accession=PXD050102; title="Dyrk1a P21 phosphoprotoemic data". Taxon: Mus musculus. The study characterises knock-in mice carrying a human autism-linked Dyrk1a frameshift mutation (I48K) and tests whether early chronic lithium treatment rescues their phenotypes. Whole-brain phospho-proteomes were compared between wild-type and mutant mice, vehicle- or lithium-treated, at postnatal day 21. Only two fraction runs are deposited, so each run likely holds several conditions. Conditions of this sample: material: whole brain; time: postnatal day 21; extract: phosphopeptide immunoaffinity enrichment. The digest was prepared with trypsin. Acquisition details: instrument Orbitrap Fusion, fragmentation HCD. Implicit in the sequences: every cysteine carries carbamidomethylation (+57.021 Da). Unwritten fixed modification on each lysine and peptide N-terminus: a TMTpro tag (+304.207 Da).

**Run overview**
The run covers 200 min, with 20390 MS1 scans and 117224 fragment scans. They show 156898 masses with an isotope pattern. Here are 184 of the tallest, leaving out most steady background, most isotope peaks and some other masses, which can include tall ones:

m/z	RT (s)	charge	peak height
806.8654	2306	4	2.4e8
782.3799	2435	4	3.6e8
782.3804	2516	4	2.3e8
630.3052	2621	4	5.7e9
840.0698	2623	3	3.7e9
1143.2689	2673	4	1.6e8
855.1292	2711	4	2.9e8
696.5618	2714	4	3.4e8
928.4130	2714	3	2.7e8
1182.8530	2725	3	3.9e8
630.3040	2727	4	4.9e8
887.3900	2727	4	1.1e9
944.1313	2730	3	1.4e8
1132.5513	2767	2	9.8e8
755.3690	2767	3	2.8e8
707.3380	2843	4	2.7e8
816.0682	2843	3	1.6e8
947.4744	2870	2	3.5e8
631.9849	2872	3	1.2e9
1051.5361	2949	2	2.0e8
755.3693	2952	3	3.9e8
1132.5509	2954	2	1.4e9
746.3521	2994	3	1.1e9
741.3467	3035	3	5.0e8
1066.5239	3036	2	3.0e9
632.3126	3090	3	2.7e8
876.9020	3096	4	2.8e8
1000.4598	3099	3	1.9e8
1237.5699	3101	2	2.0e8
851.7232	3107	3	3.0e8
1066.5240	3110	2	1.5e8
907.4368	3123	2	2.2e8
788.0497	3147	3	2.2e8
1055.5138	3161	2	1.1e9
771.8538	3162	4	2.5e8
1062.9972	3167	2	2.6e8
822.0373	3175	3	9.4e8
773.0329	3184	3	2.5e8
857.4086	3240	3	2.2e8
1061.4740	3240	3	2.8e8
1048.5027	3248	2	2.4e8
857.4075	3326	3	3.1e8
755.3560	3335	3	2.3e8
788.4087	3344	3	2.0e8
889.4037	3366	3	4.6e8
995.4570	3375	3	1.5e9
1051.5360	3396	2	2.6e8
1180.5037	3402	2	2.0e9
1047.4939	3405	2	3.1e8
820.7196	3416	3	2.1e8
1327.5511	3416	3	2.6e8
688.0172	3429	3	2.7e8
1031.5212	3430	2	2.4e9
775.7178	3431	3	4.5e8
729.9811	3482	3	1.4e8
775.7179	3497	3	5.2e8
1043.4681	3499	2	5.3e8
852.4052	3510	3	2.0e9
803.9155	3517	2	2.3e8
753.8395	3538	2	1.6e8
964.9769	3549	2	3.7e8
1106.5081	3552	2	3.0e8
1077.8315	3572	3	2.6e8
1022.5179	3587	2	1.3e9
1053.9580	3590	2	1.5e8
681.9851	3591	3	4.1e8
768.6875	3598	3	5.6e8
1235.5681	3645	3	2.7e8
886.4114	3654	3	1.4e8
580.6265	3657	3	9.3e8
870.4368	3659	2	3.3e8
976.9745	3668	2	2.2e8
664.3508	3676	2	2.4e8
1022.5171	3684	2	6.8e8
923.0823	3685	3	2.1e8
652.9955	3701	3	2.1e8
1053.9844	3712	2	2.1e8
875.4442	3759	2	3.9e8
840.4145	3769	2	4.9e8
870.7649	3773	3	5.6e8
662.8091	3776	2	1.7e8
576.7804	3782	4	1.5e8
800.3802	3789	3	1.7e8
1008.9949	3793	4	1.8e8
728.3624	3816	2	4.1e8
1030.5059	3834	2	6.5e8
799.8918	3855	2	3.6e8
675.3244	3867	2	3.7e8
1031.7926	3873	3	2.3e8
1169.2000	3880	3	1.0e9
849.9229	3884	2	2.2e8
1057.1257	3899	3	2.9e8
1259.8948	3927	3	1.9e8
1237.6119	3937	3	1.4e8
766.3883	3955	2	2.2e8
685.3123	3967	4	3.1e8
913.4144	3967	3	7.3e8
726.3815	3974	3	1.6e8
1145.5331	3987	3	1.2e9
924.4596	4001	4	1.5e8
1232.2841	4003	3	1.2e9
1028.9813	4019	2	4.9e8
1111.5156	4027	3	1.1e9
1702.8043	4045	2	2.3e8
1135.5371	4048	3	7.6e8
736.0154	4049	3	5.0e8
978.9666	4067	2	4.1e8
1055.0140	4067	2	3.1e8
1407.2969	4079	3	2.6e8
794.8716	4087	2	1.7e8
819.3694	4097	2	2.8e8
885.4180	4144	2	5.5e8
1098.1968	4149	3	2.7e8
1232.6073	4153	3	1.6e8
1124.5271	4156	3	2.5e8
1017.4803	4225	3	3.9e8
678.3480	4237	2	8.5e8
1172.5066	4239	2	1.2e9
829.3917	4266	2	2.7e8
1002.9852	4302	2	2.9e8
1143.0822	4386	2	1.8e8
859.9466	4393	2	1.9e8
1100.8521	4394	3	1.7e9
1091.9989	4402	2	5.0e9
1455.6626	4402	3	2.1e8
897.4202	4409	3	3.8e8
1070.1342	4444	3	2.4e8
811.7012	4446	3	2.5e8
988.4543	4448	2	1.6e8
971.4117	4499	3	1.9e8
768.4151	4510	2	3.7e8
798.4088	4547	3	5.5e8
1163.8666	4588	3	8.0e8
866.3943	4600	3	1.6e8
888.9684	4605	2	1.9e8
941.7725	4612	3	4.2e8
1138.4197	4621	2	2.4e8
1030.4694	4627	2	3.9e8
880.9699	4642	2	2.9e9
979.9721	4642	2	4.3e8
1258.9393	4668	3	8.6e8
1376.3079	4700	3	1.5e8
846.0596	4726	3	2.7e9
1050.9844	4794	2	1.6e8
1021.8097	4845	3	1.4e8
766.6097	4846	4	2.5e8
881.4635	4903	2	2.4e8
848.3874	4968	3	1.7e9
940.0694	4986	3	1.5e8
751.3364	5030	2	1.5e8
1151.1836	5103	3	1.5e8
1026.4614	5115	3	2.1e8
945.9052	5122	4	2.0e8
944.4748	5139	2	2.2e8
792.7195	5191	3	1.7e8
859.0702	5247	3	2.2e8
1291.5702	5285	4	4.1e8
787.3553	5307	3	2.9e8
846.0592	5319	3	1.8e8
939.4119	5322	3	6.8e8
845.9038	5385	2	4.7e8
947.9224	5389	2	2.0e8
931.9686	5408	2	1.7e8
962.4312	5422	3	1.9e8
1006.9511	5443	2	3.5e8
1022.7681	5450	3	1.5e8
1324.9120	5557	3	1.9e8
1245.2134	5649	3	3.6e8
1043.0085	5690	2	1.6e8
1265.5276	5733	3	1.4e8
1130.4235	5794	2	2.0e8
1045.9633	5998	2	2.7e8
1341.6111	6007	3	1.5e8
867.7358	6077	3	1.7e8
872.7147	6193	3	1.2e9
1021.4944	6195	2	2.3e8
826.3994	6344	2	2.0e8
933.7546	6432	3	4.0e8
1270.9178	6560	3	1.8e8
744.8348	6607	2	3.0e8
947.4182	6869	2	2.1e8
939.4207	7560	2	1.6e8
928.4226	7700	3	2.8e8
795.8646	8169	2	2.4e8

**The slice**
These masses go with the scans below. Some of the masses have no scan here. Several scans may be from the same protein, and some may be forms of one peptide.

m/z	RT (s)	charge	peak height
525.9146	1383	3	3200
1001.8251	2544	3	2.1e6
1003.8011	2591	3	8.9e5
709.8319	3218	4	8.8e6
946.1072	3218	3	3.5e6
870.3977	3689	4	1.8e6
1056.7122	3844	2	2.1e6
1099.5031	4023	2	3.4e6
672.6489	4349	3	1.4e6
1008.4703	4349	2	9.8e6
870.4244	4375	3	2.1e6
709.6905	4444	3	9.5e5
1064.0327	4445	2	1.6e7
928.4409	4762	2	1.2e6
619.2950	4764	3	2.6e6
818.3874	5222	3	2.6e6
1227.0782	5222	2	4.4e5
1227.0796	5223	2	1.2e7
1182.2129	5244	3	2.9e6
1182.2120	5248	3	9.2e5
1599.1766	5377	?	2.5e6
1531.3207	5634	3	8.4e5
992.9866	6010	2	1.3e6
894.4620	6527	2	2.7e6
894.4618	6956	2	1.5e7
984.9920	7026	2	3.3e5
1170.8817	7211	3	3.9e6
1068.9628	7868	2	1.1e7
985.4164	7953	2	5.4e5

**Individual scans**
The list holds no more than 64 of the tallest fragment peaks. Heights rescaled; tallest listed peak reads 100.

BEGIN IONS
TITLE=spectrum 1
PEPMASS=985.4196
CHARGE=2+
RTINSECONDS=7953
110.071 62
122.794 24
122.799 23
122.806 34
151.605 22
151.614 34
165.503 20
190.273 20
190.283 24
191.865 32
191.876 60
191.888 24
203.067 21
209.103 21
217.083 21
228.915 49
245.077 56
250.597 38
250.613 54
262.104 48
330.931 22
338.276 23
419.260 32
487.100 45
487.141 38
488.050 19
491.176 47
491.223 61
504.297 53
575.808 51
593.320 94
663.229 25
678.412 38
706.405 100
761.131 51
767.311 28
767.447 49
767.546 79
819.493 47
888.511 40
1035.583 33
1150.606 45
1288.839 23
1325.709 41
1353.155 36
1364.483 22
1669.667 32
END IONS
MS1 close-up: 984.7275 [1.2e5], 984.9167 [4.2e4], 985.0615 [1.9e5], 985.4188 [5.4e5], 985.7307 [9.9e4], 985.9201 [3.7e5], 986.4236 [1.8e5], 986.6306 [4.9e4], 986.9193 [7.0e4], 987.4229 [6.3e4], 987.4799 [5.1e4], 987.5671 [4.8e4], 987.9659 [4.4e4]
Assignment: NSSLLS[+79.9663]FDSEDENE [0.99]
Protein: Uncharacterized protein KIAA1143 homolog (Q8K039)
Matched peaks: {"245.077": "y2-NH3+", "262.104": "y2+", "419.260": "b1+", "593.320": "b3+", "678.412": "a4+", "706.405": "b4+", "819.493": "b5+", "888.511": "b6-H3PO4+", "1035.583": "b7-H3PO4+", "1150.606": "b8-H3PO4+"}

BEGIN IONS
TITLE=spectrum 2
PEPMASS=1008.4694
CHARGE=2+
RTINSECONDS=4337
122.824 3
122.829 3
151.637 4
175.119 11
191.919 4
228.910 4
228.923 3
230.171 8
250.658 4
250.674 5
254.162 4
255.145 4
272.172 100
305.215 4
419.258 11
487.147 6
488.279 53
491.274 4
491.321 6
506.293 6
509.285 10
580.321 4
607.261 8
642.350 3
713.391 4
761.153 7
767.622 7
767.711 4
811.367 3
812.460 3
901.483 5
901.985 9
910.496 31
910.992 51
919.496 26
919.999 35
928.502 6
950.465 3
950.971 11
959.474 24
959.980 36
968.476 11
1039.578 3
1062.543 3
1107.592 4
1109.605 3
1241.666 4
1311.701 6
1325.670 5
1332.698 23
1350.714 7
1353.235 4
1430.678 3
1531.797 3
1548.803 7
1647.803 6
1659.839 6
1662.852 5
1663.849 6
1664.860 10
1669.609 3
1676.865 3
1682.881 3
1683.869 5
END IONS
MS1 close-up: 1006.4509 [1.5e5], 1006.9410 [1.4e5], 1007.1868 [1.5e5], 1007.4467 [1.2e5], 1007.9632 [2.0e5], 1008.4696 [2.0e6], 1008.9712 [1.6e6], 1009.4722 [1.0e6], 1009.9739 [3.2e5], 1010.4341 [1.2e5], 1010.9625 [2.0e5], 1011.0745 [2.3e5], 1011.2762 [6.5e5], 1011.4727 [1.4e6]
Assignment: NS[+79.9663]PGAVGGLSNAPGT[+79.9663]PR [0.99]
Protein: Single stranded DNA binding protein 4 (Ssbp4, A0A1B0GRX5)
Matched peaks: {"175.119": "y1+", "254.162": "y2-H2O+", "255.145": "y2-NH3+", "272.172": "y2+", "305.215": "intact tag", "419.258": "b1+", "488.279": "b2-H3PO4+", "509.285": "y5-H3PO4+", "580.321": "y6-H3PO4+", "607.261": "y5+", "642.350": "b4-H3PO4+", "713.391": "b5-H3PO4+", "811.367": "b5+", "812.460": "b6-H3PO4+", "959.474": "prec-H3PO4++", "959.980": "prec-H3PO4++ isotope", "1039.578": "b9-H3PO4+", "1107.592": "y12-H3PO4+", "1311.701": "b12-H3PO4+", "1332.698": "y15-H3PO4+", "1430.678": "y15+"}

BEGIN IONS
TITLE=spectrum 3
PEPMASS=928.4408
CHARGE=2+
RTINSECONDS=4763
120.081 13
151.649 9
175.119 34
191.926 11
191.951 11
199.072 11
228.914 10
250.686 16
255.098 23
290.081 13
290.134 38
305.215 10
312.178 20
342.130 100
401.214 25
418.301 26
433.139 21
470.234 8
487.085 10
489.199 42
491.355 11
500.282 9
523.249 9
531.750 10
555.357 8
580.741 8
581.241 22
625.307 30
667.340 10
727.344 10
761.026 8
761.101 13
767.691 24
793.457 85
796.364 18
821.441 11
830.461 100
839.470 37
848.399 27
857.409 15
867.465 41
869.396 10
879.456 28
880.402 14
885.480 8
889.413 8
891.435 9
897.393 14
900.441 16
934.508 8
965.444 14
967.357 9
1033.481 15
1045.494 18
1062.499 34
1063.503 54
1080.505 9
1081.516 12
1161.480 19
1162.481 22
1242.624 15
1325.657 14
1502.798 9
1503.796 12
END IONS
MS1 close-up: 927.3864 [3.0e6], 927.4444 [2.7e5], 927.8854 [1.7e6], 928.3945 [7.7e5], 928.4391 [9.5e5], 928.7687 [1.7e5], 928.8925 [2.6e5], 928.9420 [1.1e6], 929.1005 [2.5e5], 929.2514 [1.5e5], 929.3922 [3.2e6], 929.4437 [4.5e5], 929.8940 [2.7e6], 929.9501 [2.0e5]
Assignment: LHS[+79.9663]QDPLLS[+79.9663]PER [0.99]
Protein: Protein shisa-6 (Shisa6, Q3UH99)
Matched peaks: {"175.119": "y1+", "305.215": "intact tag", "401.214": "y3+", "418.301": "b1+", "470.234": "y4-H3PO4+", "531.750": "b6++", "555.357": "b2+", "793.457": "y7-H3PO4+", "867.465": "b5-H3PO4+", "879.456": "prec-H3PO4++", "891.435": "y7+", "965.444": "b5+", "1062.499": "b6+"}

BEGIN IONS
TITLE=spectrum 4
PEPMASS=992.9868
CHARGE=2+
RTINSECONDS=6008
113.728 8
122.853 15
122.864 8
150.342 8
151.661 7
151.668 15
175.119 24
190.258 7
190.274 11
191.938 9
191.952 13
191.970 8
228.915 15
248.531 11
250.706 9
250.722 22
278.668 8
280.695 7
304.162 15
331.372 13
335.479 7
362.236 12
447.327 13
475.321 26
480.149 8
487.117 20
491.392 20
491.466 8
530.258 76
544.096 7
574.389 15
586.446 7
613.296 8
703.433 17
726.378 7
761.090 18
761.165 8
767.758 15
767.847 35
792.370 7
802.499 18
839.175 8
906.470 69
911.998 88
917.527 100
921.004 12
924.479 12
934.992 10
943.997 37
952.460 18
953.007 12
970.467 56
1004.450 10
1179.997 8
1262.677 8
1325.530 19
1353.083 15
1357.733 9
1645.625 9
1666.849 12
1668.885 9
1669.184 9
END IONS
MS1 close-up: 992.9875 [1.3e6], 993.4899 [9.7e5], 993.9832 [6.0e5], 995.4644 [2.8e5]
Assignment: GIVEVDPM[+15.9949]LT[+79.9663]PEER [0.99]
Protein: Amyloid beta precursor like protein 2 (Aplp2, Q06335)
Matched peaks: {"175.119": "y1+", "304.162": "y2+", "362.236": "b1+", "447.327": "a2+", "475.321": "b2+", "530.258": "y4+", "574.389": "b3+", "613.296": "y5-H3PO4+", "703.433": "b4+", "726.378": "y6-H3PO4+", "802.499": "b5+", "917.527": "b6+", "943.997": "prec-H3PO4++", "970.467": "y8-H3PO4+", "1004.450": "y8-CH4SO+", "1357.733": "b10-H3PO4+"}

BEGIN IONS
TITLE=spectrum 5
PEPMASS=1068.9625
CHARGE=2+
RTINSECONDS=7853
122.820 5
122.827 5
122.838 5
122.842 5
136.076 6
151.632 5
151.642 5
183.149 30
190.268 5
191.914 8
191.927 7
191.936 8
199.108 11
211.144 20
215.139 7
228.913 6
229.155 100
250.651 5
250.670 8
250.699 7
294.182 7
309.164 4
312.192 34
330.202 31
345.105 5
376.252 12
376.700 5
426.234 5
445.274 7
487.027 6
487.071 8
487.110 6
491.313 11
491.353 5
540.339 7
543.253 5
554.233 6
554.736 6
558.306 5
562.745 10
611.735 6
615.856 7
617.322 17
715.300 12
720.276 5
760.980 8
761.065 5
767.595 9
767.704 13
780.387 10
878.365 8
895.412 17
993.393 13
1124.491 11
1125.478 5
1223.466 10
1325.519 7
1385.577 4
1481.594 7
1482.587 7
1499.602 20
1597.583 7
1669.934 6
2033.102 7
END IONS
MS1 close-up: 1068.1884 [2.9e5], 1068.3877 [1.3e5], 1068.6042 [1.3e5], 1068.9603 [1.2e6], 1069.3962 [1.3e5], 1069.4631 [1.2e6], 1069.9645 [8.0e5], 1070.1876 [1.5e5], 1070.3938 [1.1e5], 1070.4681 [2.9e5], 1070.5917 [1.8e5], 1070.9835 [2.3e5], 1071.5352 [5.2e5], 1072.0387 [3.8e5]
Assignment: AS[+79.9663]GDYDNDCTNPITPL [0.99]
Protein: WD repeat-containing protein 48 (Wdr48, Q8BH57)
Matched peaks: {"136.076": "immonium Y", "199.108": "int TP", "211.144": "y2-H2O+", "215.139": "int IT", "229.155": "y2+", "312.192": "y3-H2O+", "330.202": "y3+", "345.105": "int DND", "376.252": "b1+", "426.234": "int TNPI", "445.274": "b2-H3PO4+", "540.339": "y5+", "543.253": "b2+", "617.322": "b4-H3PO4+", "715.300": "b4+", "780.387": "b5-H3PO4+", "878.365": "b5+", "895.412": "b6-H3PO4+", "993.393": "b6+", "1124.491": "b8-H3PO4+", "1385.577": "b10-H3PO4+", "1499.602": "b11-H3PO4+", "1597.583": "b11+"}

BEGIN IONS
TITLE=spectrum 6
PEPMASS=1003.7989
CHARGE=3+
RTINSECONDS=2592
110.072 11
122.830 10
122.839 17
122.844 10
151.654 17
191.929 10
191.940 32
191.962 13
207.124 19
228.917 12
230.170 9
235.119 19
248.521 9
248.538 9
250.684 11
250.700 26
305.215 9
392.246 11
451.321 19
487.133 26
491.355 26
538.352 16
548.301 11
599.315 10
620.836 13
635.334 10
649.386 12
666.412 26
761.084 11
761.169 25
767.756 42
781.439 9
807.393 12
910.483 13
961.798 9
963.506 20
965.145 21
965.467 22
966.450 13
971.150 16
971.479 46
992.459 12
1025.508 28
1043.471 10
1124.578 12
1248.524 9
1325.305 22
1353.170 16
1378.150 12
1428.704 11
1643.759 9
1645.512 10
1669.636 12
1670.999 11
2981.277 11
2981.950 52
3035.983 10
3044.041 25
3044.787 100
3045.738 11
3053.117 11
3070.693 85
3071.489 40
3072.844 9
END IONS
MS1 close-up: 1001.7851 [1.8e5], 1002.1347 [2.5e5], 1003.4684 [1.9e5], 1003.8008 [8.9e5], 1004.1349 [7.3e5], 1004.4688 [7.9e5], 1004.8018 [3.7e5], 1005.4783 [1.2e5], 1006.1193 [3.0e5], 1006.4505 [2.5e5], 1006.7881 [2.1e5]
Assignment: SSS[+79.9663]LSNTPHASEESSVDEDQSK [0.40] or SS[+79.9663]SLSNTPHASEESSVDEDQSK [0.30] or SSSLS[+79.9663]NTPHASEESSVDEDQSK [0.30]
The peaks do not settle the modification site.
Protein: Protein phosphatase Slingshot homolog 2 (Ssh2, Q5SW75)
Matched peaks (first sequence): {"110.072": "immonium H", "305.215": "intact tag", "392.246": "b1+", "451.321": "y1+", "538.352": "y2+", "548.301": "b3-H3PO4+", "599.315": "b9-H3PO4++", "649.386": "y3-NH3+", "666.412": "y3+", "781.439": "y4+", "807.393": "b13-H3PO4++", "910.483": "y5+", "963.506": "b7-H3PO4+", "966.450": "y15-NH3++", "971.150": "prec-H3PO4+++", "971.479": "prec-H3PO4+++ isotope", "1025.508": "y6+", "1043.471": "b7-H2O+", "1124.578": "y7+", "1643.759": "y12+"}

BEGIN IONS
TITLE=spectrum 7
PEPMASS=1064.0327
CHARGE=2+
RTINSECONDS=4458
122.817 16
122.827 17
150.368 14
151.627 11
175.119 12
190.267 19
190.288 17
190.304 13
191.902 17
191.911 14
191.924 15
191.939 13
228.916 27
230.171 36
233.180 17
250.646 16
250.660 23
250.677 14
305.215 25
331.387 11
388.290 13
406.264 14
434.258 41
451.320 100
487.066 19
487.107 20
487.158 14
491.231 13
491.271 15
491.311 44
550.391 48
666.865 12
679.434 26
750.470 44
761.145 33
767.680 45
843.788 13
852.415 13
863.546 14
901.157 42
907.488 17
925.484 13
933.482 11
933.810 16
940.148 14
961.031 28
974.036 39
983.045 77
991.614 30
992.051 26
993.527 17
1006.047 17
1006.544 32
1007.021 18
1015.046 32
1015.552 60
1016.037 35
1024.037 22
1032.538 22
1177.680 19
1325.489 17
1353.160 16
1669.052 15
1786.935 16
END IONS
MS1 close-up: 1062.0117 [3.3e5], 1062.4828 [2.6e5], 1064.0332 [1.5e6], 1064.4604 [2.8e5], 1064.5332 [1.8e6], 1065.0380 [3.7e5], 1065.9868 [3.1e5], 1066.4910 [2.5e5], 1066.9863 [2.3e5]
Assignment: EM[+15.9949]T[+79.9663]TSADQIAEVK [0.60] or EM[+15.9949]TT[+79.9663]SADQIAEVK [0.20] or EM[+15.9949]TTS[+79.9663]ADQIAEVK [0.20]
The peaks do not settle the modification site.
Protein: Protein phosphatase Slingshot homolog 2 (Ssh2, Q5SW75)
Matched peaks (first sequence): {"305.215": "intact tag", "406.264": "a1+", "434.258": "b1+", "451.320": "y1+", "550.391": "y2+", "679.434": "y3+", "750.470": "y4+", "852.415": "b5-H3PO4+", "991.614": "y6+", "1015.046": "prec-H3PO4++", "1015.552": "prec-H3PO4++ isotope", "1177.680": "y8+"}

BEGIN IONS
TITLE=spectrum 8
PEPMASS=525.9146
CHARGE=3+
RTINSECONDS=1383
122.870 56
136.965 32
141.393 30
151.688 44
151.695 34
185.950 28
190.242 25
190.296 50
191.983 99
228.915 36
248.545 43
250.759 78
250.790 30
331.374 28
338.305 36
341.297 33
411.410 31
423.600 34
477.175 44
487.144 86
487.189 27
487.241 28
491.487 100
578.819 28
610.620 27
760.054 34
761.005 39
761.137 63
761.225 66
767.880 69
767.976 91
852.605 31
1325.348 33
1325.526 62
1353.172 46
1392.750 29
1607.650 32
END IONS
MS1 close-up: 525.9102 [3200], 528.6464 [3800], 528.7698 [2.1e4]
Assignment: no confident match

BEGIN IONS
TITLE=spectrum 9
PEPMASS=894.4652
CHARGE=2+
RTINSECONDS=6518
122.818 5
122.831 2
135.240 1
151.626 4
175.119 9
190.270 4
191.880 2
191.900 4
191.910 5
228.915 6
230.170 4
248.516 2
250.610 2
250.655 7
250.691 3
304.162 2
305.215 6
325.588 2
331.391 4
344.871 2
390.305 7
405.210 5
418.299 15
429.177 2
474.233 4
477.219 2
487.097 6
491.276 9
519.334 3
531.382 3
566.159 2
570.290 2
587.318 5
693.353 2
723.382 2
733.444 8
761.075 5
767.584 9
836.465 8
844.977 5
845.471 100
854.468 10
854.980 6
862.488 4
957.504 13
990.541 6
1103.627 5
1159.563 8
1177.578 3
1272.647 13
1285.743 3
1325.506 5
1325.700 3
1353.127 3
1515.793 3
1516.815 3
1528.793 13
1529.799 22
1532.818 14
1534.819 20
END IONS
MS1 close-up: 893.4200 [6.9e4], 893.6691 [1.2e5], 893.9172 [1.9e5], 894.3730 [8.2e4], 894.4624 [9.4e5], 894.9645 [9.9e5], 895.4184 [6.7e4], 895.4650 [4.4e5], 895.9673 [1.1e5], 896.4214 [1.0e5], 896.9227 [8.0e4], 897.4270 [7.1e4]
Assignment: ILSDEQLLS[+79.9663]TER [0.98]
Protein: Protein shisa-6 (Shisa6, Q3UH99)
Matched peaks: {"175.119": "y1+", "304.162": "y2+", "305.215": "intact tag", "390.305": "a1+", "405.210": "y3+", "418.299": "b1+", "474.233": "y4-H3PO4+", "531.382": "b2+", "587.318": "y5-H3PO4+", "733.444": "b4+", "845.471": "prec-H3PO4++", "862.488": "b5+", "957.504": "y8-H3PO4+", "990.541": "b6+", "1103.627": "b7+", "1159.563": "y10-H3PO4+", "1272.647": "y11-H3PO4+", "1285.743": "b9-H3PO4+"}

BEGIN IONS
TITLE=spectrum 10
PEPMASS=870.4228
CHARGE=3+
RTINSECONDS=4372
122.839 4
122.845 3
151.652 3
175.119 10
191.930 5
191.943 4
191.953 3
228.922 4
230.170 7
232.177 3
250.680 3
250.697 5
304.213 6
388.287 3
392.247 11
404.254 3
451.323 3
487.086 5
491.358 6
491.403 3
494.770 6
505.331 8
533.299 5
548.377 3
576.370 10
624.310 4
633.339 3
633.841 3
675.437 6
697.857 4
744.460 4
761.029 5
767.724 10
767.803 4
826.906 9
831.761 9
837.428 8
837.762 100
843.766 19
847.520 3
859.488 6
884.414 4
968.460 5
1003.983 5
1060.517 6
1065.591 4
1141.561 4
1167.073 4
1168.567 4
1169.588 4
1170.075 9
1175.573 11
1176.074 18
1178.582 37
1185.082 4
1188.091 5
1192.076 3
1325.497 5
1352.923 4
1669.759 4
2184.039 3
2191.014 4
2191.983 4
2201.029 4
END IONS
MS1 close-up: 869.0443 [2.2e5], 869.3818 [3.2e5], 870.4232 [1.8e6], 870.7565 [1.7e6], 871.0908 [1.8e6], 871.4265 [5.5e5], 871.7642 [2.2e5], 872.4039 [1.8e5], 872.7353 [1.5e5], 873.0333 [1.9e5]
Assignment: SLAVS[+79.9663]DEEEAEEEAEKR [0.99]
Protein: ATPase MORC2A (Morc2a, Q69ZX6)
Matched peaks: {"175.119": "y1+", "304.213": "y2++", "392.247": "b1+", "404.254": "y4++", "505.331": "b2+", "533.299": "y6++", "548.377": "a3+", "576.370": "b3+", "633.339": "y8++", "633.841": "y8++ isotope", "675.437": "b4+", "697.857": "y9++", "744.460": "b5-H3PO4+", "826.906": "y11++", "837.762": "prec-H3PO4+++", "859.488": "b6-H3PO4+", "884.414": "y12++", "968.460": "y14-H3PO4++", "1003.983": "y15-H3PO4++", "1060.517": "y16-H3PO4++", "1065.591": "y6+"}

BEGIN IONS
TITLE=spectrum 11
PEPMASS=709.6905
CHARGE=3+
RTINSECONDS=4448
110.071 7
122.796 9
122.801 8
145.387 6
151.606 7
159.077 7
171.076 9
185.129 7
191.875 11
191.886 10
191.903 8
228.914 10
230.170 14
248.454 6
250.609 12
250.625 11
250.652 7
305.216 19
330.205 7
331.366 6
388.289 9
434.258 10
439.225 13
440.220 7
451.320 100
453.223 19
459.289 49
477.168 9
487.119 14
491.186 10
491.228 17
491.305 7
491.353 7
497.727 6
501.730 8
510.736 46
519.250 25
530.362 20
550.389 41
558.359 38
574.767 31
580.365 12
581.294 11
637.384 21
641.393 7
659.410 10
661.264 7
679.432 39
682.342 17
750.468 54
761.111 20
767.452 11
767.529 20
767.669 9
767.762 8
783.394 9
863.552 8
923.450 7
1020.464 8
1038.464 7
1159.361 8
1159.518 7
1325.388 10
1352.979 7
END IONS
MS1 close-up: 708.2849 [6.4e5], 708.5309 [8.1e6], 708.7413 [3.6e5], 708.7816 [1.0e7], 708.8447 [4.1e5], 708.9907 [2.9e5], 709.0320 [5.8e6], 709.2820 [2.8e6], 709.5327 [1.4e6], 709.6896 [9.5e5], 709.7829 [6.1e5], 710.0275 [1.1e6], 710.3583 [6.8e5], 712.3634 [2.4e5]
Assignment: EM[+15.9949]TTS[+79.9663]ADQIAEVK [0.90] or EM[+15.9949]TT[+79.9663]SADQIAEVK [0.10]
The peaks do not settle the modification site.
Protein: Protein phosphatase Slingshot homolog 2 (Ssh2, Q5SW75)
Matched peaks (first sequence): {"305.216": "intact tag", "434.258": "b1+", "451.320": "y1+", "550.389": "y2+", "581.294": "b2+", "679.432": "y3+", "682.342": "b3+", "750.468": "y4+", "783.394": "b4+", "863.552": "y5+", "923.450": "b6-H3PO4+"}

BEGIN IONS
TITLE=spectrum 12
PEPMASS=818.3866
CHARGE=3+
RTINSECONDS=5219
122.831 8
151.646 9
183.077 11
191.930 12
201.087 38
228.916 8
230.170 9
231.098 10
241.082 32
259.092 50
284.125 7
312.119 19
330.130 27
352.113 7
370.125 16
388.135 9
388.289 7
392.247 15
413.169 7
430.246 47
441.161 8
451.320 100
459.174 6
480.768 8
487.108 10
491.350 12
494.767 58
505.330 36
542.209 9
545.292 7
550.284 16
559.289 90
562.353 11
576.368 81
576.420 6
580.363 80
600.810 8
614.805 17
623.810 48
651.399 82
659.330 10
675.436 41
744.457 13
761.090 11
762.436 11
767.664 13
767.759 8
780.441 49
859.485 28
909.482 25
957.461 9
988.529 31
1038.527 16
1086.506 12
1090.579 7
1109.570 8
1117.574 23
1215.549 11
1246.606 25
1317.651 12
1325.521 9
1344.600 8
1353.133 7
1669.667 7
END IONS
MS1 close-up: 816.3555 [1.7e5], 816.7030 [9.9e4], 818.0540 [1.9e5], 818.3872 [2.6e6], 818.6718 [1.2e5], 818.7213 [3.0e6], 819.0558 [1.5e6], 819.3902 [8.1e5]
Compared with scan 10, this peptide measures about 156.11 Da lighter. Shared peaks include scan 10's b1+, b2+, b3+ and b4+. Shifted by that mass: scan 10's y6+ to 909.482 (y5+ here).
Assignment: SLAVS[+79.9663]DEEEAEEEAEK [0.99]
Protein: ATPase MORC2A (Morc2a, Q69ZX6)
Matched peaks: {"183.077": "int EA-H2O", "201.087": "int EA", "231.098": "int EE-CO", "241.082": "int EE-H2O", "259.092": "int EE", "312.119": "int EEA-H2O", "330.130": "int EEA", "370.125": "int EEE-H2O", "388.135": "int EEE", "392.247": "b1+", "451.320": "y1+", "459.174": "int EEEA", "505.330": "b2+", "562.353": "y2-H2O+", "576.368": "b3+", "580.363": "y2+", "651.399": "y3+", "675.436": "b4+", "744.457": "b5-H3PO4+", "762.436": "y4-H2O+", "780.441": "y4+", "859.485": "b6-H3PO4+", "909.482": "y5+", "957.461": "b6+", "988.529": "b7-H3PO4+", "1038.527": "y6+", "1086.506": "b7+", "1109.570": "y7+", "1117.574": "b8-H3PO4+", "1215.549": "b8+", "1246.606": "b9-H3PO4+", "1317.651": "b10-H3PO4+", "1344.600": "b9+"}

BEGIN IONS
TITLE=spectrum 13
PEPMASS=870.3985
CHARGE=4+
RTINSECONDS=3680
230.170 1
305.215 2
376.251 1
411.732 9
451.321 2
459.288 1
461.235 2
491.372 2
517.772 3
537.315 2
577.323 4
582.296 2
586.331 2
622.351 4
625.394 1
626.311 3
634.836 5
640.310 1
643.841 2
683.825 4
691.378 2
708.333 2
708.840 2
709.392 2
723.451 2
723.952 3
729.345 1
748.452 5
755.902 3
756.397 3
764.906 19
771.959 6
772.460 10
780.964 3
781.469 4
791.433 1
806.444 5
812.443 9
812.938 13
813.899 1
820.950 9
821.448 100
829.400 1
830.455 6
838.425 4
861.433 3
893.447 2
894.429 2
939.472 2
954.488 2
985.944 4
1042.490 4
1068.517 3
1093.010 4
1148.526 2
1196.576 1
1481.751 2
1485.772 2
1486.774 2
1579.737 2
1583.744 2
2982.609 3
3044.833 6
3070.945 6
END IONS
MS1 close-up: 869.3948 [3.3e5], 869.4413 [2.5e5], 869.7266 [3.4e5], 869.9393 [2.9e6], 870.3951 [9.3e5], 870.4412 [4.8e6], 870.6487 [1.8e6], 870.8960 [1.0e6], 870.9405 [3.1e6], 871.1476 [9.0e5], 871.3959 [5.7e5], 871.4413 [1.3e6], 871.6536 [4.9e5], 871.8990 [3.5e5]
Assignment: WLS[+79.9663]AAGARNCDS[+79.9663]VTTQDFLTCWLSVR [0.30] or WLS[+79.9663]AAGARNCDSVT[+79.9663]TQDFLTCWLSVR [0.05]
The peaks do not settle the modification site.
Protein: Tripeptidyl-peptidase 1 (Tpp1, O89023), if the peptide is right
Matched peaks (first sequence): {"305.215": "intact tag", "461.235": "y7++", "517.772": "y8++", "582.296": "y9-H2O++", "640.310": "y10-NH3++", "813.899": "y13++"}

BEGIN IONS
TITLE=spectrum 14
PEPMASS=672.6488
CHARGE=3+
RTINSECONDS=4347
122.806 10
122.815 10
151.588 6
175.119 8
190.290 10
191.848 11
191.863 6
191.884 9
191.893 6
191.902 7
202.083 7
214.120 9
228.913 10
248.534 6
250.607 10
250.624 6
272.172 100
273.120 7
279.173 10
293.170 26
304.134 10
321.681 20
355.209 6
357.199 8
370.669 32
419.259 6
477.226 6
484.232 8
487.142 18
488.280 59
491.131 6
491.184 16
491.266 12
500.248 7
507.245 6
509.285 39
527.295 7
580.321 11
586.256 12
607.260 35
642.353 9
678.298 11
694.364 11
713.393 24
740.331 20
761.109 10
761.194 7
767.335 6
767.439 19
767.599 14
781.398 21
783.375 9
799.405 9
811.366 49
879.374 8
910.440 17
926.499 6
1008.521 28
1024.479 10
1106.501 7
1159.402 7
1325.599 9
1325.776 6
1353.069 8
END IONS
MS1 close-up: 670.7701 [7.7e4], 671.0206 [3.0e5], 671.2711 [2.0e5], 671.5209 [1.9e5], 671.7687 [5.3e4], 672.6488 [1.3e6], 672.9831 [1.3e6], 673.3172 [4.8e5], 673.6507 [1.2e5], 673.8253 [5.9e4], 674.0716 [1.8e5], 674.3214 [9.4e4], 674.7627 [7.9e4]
Same neutral mass as scan 2, at another charge and at about the same time. Recurring here: that scan's b1+, b5+, y1+, y2+ and y5+.
Assignment: NS[+79.9663]PGAVGGLSNAPGT[+79.9663]PR [0.99]
Protein: Single stranded DNA binding protein 4 (Ssbp4, A0A1B0GRX5)
Matched peaks: {"175.119": "y1+", "202.083": "int SN", "214.120": "int VGG", "272.172": "y2+", "273.120": "int SNA", "304.134": "y5++", "355.209": "y3-H3PO4+", "419.259": "b1+", "488.280": "b2-H3PO4+", "509.285": "y5-H3PO4+", "580.321": "y6-H3PO4+", "586.256": "b2+", "607.260": "y5+", "642.353": "b4-H3PO4+", "678.298": "y6+", "694.364": "y7-H3PO4+", "713.393": "b5-H3PO4+", "740.331": "b4+", "781.398": "y8-H3PO4+", "783.375": "a5+", "811.366": "b5+", "879.374": "y8+", "910.440": "b6+", "926.499": "b8-H3PO4+", "1008.521": "y11-H3PO4+", "1024.479": "b8+", "1106.501": "y11+"}

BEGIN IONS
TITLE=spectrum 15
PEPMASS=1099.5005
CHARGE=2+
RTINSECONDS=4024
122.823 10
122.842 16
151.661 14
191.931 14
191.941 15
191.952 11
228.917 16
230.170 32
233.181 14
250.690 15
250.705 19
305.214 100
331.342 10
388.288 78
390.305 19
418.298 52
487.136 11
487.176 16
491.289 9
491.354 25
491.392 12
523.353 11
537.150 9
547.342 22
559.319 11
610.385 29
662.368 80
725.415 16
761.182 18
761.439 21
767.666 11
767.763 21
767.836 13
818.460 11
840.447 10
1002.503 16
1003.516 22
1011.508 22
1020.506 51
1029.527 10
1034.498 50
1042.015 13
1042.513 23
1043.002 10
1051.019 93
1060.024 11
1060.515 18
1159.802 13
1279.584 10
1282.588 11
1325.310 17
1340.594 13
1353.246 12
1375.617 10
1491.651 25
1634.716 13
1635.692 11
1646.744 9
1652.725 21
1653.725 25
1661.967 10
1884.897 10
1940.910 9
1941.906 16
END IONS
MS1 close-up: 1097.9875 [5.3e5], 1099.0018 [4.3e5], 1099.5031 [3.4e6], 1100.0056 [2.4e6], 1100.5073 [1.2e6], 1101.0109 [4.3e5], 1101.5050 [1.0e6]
Assignment: not identified

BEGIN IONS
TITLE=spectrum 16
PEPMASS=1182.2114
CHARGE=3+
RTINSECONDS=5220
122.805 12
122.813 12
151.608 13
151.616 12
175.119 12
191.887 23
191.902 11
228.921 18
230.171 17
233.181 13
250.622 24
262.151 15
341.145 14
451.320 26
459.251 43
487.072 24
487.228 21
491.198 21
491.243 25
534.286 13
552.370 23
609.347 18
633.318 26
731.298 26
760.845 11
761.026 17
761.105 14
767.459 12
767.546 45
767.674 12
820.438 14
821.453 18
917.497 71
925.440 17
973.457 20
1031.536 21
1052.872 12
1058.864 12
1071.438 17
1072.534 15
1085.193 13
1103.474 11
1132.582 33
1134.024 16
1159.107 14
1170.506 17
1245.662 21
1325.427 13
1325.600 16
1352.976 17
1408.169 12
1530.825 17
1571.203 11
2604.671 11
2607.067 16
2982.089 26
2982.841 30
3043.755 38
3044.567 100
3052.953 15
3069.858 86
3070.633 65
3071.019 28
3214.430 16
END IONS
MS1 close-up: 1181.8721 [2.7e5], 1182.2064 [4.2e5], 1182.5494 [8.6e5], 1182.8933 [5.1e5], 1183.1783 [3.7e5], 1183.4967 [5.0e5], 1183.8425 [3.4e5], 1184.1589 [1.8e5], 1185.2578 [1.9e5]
Assignment: S[+79.9663]GSDPQDVNEQEESEANVITNPPNPLHSR [0.50] or SGS[+79.9663]DPQDVNEQEESEANVITNPPNPLHSR [0.40]
The peaks do not settle the modification site.
Protein: 1-phosphatidylinositol 4,5-bisphosphate phosphodiesterase epsilon-1 (Plce1, Q8K4S1)
Matched peaks (first sequence): {"175.119": "y1+", "262.151": "y2+", "341.145": "int DPQ", "459.251": "y8++", "609.347": "y5+", "633.318": "b4-H3PO4+", "731.298": "b4+", "820.438": "y7+", "917.497": "y8+", "973.457": "b7-H3PO4+", "1031.536": "y9+", "1071.438": "b7+", "1072.534": "b8-H3PO4+", "1132.582": "y10+", "1170.506": "b8+", "1245.662": "y11+"}

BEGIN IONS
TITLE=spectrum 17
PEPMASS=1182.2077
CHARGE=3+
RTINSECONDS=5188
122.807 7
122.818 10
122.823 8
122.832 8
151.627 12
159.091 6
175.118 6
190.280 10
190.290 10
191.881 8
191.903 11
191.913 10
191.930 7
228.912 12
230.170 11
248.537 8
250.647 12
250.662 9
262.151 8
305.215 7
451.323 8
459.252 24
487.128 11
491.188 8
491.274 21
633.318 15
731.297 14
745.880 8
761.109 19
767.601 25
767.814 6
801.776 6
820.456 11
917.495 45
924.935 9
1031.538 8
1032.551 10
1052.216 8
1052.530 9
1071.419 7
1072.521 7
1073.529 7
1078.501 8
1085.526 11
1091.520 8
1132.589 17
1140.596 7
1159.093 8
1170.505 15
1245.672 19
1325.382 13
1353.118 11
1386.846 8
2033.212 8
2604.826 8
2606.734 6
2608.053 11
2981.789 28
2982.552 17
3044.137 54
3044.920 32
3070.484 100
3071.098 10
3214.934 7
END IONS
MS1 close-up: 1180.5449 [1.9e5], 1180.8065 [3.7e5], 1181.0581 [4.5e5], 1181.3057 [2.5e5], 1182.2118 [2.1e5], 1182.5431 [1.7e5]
Assignment: SGS[+79.9663]DPQDVNEQEESEANVITNPPNPLHSR [0.45] or S[+79.9663]GSDPQDVNEQEESEANVITNPPNPLHSR [0.40]
The peaks do not settle the modification site.
Protein: 1-phosphatidylinositol 4,5-bisphosphate phosphodiesterase epsilon-1 (Plce1, Q8K4S1)
Matched peaks (first sequence): {"175.118": "y1+", "262.151": "y2+", "305.215": "intact tag", "459.252": "y8++", "633.318": "b4-H3PO4+", "731.297": "b4+", "820.456": "y7+", "917.495": "y8+", "1031.538": "y9+", "1032.551": "y9+ isotope", "1071.419": "b7+", "1072.521": "b8-H3PO4+", "1073.529": "b8-H3PO4+ isotope", "1132.589": "y10+", "1170.505": "b8+", "1245.672": "y11+"}

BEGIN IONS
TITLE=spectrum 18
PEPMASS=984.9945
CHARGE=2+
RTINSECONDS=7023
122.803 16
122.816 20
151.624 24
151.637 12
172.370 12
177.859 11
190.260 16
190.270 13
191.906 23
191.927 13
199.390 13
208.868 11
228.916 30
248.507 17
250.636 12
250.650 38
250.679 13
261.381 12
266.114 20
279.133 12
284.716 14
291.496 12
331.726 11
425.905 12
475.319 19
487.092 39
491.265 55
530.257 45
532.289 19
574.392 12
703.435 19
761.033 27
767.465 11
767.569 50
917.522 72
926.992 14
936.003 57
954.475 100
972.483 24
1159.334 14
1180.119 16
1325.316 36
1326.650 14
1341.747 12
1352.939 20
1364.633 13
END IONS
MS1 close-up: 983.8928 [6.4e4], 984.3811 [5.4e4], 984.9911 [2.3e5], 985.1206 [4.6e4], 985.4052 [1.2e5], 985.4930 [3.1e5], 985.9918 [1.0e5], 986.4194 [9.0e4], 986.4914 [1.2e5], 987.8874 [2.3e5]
Compared with scan 4, the neutral mass is about 15.98 Da lighter. The peaks in common include scan 4's b2+, b3+, b4+, b6+ and y4+.
Assignment: GIVEVDPMLT[+79.9663]PEER [0.65]
Protein: Amyloid beta precursor like protein 2 (Aplp2, Q06335), if the peptide is right
Matched peaks: {"475.319": "b2+", "530.257": "y4+", "574.392": "b3+", "703.435": "b4+", "917.522": "b6+", "936.003": "prec-H3PO4++", "954.475": "y8-H3PO4+", "1341.747": "b10-H3PO4+"}

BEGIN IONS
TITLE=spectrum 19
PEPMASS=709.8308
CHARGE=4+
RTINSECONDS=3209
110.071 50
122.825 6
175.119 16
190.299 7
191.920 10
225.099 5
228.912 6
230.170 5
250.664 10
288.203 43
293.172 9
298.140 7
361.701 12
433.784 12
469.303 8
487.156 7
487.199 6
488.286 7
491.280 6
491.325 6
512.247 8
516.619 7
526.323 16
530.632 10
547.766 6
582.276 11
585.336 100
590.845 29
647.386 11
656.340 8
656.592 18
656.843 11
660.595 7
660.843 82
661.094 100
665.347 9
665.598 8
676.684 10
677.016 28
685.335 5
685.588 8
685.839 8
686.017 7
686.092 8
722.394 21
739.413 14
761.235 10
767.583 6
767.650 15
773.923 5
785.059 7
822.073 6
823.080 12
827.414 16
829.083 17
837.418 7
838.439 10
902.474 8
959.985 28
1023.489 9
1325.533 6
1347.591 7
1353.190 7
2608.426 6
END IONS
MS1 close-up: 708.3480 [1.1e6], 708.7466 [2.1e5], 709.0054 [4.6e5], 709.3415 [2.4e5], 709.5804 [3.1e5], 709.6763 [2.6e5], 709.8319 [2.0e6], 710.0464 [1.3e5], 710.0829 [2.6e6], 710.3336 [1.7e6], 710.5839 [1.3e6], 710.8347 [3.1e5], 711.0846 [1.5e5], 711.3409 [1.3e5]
Assignment: KEANELS[+79.9663]DS[+79.9663]AGEDHPAELR [0.99]
Protein: ATPase MORC2A (Morc2a, Q69ZX6)
Matched peaks: {"110.071": "immonium H", "175.119": "y1+", "288.203": "y2+", "293.172": "y5++", "298.140": "int PAE", "361.701": "y6++", "433.784": "b2++", "469.303": "b3++", "488.286": "y4+", "512.247": "y9++", "526.323": "b4++", "547.766": "y10++", "582.276": "y11-H3PO4++", "585.336": "y5+", "590.845": "b5++", "647.386": "b6++", "685.335": "prec-H3PO4++++", "685.588": "prec-H3PO4++++ isotope", "685.839": "prec-H3PO4++++ 2nd isotope", "686.092": "prec-H3PO4++++ 3rd isotope", "722.394": "y6+", "739.413": "b8-H3PO4++", "837.418": "y7+", "1023.489": "y9+"}

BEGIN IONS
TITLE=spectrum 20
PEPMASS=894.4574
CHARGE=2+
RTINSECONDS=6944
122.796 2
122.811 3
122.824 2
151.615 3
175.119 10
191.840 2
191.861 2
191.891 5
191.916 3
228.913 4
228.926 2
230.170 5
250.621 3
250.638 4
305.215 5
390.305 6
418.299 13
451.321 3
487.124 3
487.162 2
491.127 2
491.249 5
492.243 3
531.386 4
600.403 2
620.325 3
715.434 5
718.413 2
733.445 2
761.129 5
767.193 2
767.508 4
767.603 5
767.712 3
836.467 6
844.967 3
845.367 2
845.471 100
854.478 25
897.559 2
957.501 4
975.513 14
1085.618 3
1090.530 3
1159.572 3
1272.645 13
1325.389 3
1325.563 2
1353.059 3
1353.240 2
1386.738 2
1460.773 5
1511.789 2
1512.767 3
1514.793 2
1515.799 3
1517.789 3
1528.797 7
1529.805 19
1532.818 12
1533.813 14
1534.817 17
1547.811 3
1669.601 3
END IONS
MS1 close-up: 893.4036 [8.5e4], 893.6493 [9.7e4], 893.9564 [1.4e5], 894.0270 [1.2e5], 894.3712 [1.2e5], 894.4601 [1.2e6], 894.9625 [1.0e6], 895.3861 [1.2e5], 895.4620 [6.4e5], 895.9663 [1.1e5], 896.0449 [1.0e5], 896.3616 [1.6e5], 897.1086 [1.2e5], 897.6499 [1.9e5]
Same precursor as scan 9, but 7 min later. A modification may sit on another residue here, which would move the fragments between the two sites. The peaks in common include that scan's b1+, b2+ and y1+.
Assignment: ILS[+79.9663]DEQLLSTER [0.99]
Protein: Protein shisa-6 (Shisa6, Q3UH99)
Matched peaks: {"175.119": "y1+", "305.215": "intact tag", "390.305": "a1+", "418.299": "b1+", "492.243": "y4+", "531.386": "b2+", "600.403": "b3-H3PO4+", "715.434": "b4-H3PO4+", "718.413": "y6+", "845.471": "prec-H3PO4++", "957.501": "y8-H2O+", "975.513": "y8+", "1085.618": "b7-H3PO4+", "1090.530": "y9+", "1159.572": "y10-H3PO4+", "1272.645": "y11-H3PO4+"}

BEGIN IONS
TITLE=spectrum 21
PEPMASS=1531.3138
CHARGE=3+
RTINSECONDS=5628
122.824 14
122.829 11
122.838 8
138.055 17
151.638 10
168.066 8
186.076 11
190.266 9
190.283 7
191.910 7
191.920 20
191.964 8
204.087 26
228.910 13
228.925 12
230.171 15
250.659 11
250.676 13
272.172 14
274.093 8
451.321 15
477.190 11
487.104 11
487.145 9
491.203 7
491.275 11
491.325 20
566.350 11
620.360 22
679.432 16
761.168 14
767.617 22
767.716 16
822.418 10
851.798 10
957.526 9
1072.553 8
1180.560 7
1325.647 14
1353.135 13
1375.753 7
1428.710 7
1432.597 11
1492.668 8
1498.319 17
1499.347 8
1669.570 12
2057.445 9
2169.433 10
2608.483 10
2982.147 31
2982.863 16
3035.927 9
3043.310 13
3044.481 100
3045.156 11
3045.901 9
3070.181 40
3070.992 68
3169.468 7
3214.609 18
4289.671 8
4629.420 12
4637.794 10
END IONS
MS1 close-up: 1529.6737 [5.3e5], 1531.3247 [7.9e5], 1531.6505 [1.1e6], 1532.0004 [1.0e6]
Assignment: TVDSDS[+79.9663]TMSKEEEEEEEDEEDEEEDYDLDK as its M+1 isotope [0.40] or TVDSDST[+79.9663]MSKEEEEEEEDEEDEEEDYDLDK as its M+1 isotope [0.15] or TVDSDSTMS[+79.9663]KEEEEEEEDEEDEEEDYDLDK as its M+1 isotope [0.05]
The peaks do not settle the modification site.
Protein: Amyloid beta precursor like protein 2 (Aplp2, Q06335), if the peptide is right
Matched peaks (first sequence): {"451.321": "y1+", "566.350": "y2+", "620.360": "b3+", "679.432": "y3+", "822.418": "b5+", "957.526": "y5+", "1072.553": "y6+", "1498.319": "prec-H3PO4+++"}

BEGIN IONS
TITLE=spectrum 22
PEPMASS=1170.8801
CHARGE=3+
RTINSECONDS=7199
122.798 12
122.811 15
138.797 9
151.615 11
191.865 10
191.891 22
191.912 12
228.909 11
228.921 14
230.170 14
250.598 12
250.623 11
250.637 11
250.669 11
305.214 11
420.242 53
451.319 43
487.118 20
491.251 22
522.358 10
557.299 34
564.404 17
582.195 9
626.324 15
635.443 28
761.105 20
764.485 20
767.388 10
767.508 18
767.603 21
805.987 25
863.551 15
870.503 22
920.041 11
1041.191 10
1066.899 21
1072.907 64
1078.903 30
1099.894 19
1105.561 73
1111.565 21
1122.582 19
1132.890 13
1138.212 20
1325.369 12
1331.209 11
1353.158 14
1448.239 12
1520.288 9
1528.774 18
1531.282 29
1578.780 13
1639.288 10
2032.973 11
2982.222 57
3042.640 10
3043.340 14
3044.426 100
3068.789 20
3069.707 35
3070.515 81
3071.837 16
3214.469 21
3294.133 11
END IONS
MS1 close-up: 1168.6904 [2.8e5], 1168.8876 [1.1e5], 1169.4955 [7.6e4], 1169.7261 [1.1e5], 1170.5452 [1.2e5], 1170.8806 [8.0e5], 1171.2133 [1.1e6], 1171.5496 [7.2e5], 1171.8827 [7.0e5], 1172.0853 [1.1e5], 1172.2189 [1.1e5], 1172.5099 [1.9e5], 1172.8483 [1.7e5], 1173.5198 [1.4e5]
Assignment: DHS[+79.9663]S[+79.9663]QS[+79.9663]EEEVVEGEKEVEALK [0.95]
Protein: BCL2/adenovirus E1B 19 kDa protein-interacting protein 3-like (Bnip3l, Q9Z2F7)
Matched peaks: {"305.214": "intact tag", "420.242": "b1+", "451.319": "y1+", "557.299": "b2+", "564.404": "y2+", "626.324": "b3-H3PO4+", "635.443": "y3+", "764.485": "y4+", "805.987": "y9++", "863.551": "y5+", "870.503": "y10++", "920.041": "y11++", "1138.212": "prec-H3PO4+++"}

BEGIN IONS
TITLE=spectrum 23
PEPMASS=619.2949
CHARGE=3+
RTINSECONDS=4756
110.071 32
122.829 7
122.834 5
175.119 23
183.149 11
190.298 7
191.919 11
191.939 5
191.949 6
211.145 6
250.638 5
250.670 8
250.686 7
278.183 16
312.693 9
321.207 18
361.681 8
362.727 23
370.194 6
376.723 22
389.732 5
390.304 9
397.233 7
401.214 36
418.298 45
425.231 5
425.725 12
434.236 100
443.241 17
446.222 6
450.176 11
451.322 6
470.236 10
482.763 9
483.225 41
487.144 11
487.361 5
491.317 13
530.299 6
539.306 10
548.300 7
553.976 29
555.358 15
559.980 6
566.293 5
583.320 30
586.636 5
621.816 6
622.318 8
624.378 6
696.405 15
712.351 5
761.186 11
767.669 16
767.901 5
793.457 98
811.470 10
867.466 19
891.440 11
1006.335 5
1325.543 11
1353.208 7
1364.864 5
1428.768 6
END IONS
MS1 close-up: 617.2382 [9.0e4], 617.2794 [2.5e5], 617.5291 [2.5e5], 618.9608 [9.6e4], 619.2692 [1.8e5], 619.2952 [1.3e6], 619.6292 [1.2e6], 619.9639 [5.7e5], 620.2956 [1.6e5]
Same neutral mass as scan 3, at another charge and at about the same time. Shared peaks include that scan's b1+, b2+, y1+, y3+ and y7+.
Assignment: LHS[+79.9663]QDPLLS[+79.9663]PER [0.99]
Protein: Protein shisa-6 (Shisa6, Q3UH99)
Matched peaks: {"110.071": "immonium H", "175.119": "y1+", "183.149": "int PL-CO", "211.145": "int PL", "278.183": "b2++", "312.693": "b3-H3PO4++", "361.681": "b3++", "376.723": "b4-H3PO4++", "390.304": "a1+", "397.233": "y7-H3PO4++", "401.214": "y3+", "418.298": "b1+", "434.236": "b5-H3PO4++", "446.222": "y7++", "470.236": "y4-H3PO4+", "482.763": "b6-H3PO4++", "483.225": "b5++", "539.306": "b7-H3PO4++", "555.358": "b2+", "583.320": "y5-H3PO4+", "586.636": "prec-H3PO4+++", "624.378": "b3-H3PO4+", "696.405": "y6-H3PO4+", "793.457": "y7-H3PO4+", "867.466": "b5-H3PO4+", "891.440": "y7+"}

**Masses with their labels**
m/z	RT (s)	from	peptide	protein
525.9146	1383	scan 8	unassigned	-
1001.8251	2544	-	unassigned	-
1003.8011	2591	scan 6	SSS[+79.9663]LSNTPHASEESSVDEDQSK (site uncertain)	Ssh2
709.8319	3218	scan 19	KEANELS[+79.9663]DS[+79.9663]AGEDHPAELR	Morc2a
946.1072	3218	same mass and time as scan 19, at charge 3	KEANELS[+79.9663]DS[+79.9663]AGEDHPAELR	Morc2a
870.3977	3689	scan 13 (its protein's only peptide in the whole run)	WLS[+79.9663]AAGARNCDS[+79.9663]VTTQDFLTCWLSVR (only a guess)	Tpp1, if the peptide is right (rests on one peptide)
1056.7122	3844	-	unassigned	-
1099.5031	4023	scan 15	unassigned	-
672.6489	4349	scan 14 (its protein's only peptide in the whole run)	NS[+79.9663]PGAVGGLSNAPGT[+79.9663]PR	Ssbp4 (rests on one peptide)
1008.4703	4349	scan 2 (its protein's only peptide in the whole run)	NS[+79.9663]PGAVGGLSNAPGT[+79.9663]PR	Ssbp4 (rests on one peptide)
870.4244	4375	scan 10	SLAVS[+79.9663]DEEEAEEEAEKR	Morc2a
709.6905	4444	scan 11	EM[+15.9949]TTS[+79.9663]ADQIAEVK (site uncertain)	Ssh2
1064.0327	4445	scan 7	EM[+15.9949]T[+79.9663]TSADQIAEVK (site uncertain)	Ssh2
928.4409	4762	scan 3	LHS[+79.9663]QDPLLS[+79.9663]PER	Shisa6
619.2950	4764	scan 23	LHS[+79.9663]QDPLLS[+79.9663]PER	Shisa6
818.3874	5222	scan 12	SLAVS[+79.9663]DEEEAEEEAEK	Morc2a
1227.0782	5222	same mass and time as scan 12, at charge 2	SLAVS[+79.9663]DEEEAEEEAEK	Morc2a
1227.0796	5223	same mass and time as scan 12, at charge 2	SLAVS[+79.9663]DEEEAEEEAEK	Morc2a
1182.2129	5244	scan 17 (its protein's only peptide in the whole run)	SGS[+79.9663]DPQDVNEQEESEANVITNPPNPLHSR (site uncertain)	Plce1 (rests on one peptide)
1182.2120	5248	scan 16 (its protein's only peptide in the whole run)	S[+79.9663]GSDPQDVNEQEESEANVITNPPNPLHSR (site uncertain)	Plce1 (rests on one peptide)
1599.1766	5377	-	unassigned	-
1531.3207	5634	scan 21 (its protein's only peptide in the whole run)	TVDSDS[+79.9663]TMSKEEEEEEEDEEDEEEDYDLDK as its M+1 isotope (only a guess)	Aplp2, if the peptide is right (rests on one peptide)
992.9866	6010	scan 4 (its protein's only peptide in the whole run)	GIVEVDPM[+15.9949]LT[+79.9663]PEER	Aplp2 (rests on one peptide)
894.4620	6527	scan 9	ILSDEQLLS[+79.9663]TER	Shisa6
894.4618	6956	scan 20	ILS[+79.9663]DEQLLSTER	Shisa6
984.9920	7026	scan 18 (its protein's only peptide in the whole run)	GIVEVDPMLT[+79.9663]PEER (uncertain)	Aplp2, if the peptide is right (rests on one peptide)
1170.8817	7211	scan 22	DHS[+79.9663]S[+79.9663]QS[+79.9663]EEEVVEGEKEVEALK	Bnip3l
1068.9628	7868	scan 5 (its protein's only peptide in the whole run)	AS[+79.9663]GDYDNDCTNPITPL	Wdr48 (rests on one peptide)
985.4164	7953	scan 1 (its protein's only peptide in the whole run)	NSSLLS[+79.9663]FDSEDENE	Uncharacterized protein KIAA1143 homolog (Q8K039) (rests on one peptide)

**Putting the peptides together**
- Scans 3, 9, 20 and 23: 2 peptides of Protein shisa-6 (Shisa6, Q3UH99). These scans cover residues 414-437 of its 525 residues.
- Scans 6, 7 and 11: 2 peptides of Protein phosphatase Slingshot homolog 2 (Ssh2, Q5SW75). These scans cover residues 483-495 and 706-727 of its 1423 residues.
- Scans 10, 12 and 19: 3 peptides of ATPase MORC2A (Morc2a, Q69ZX6). These scans cover residues 737-753 and 769-787 of its 1030 residues.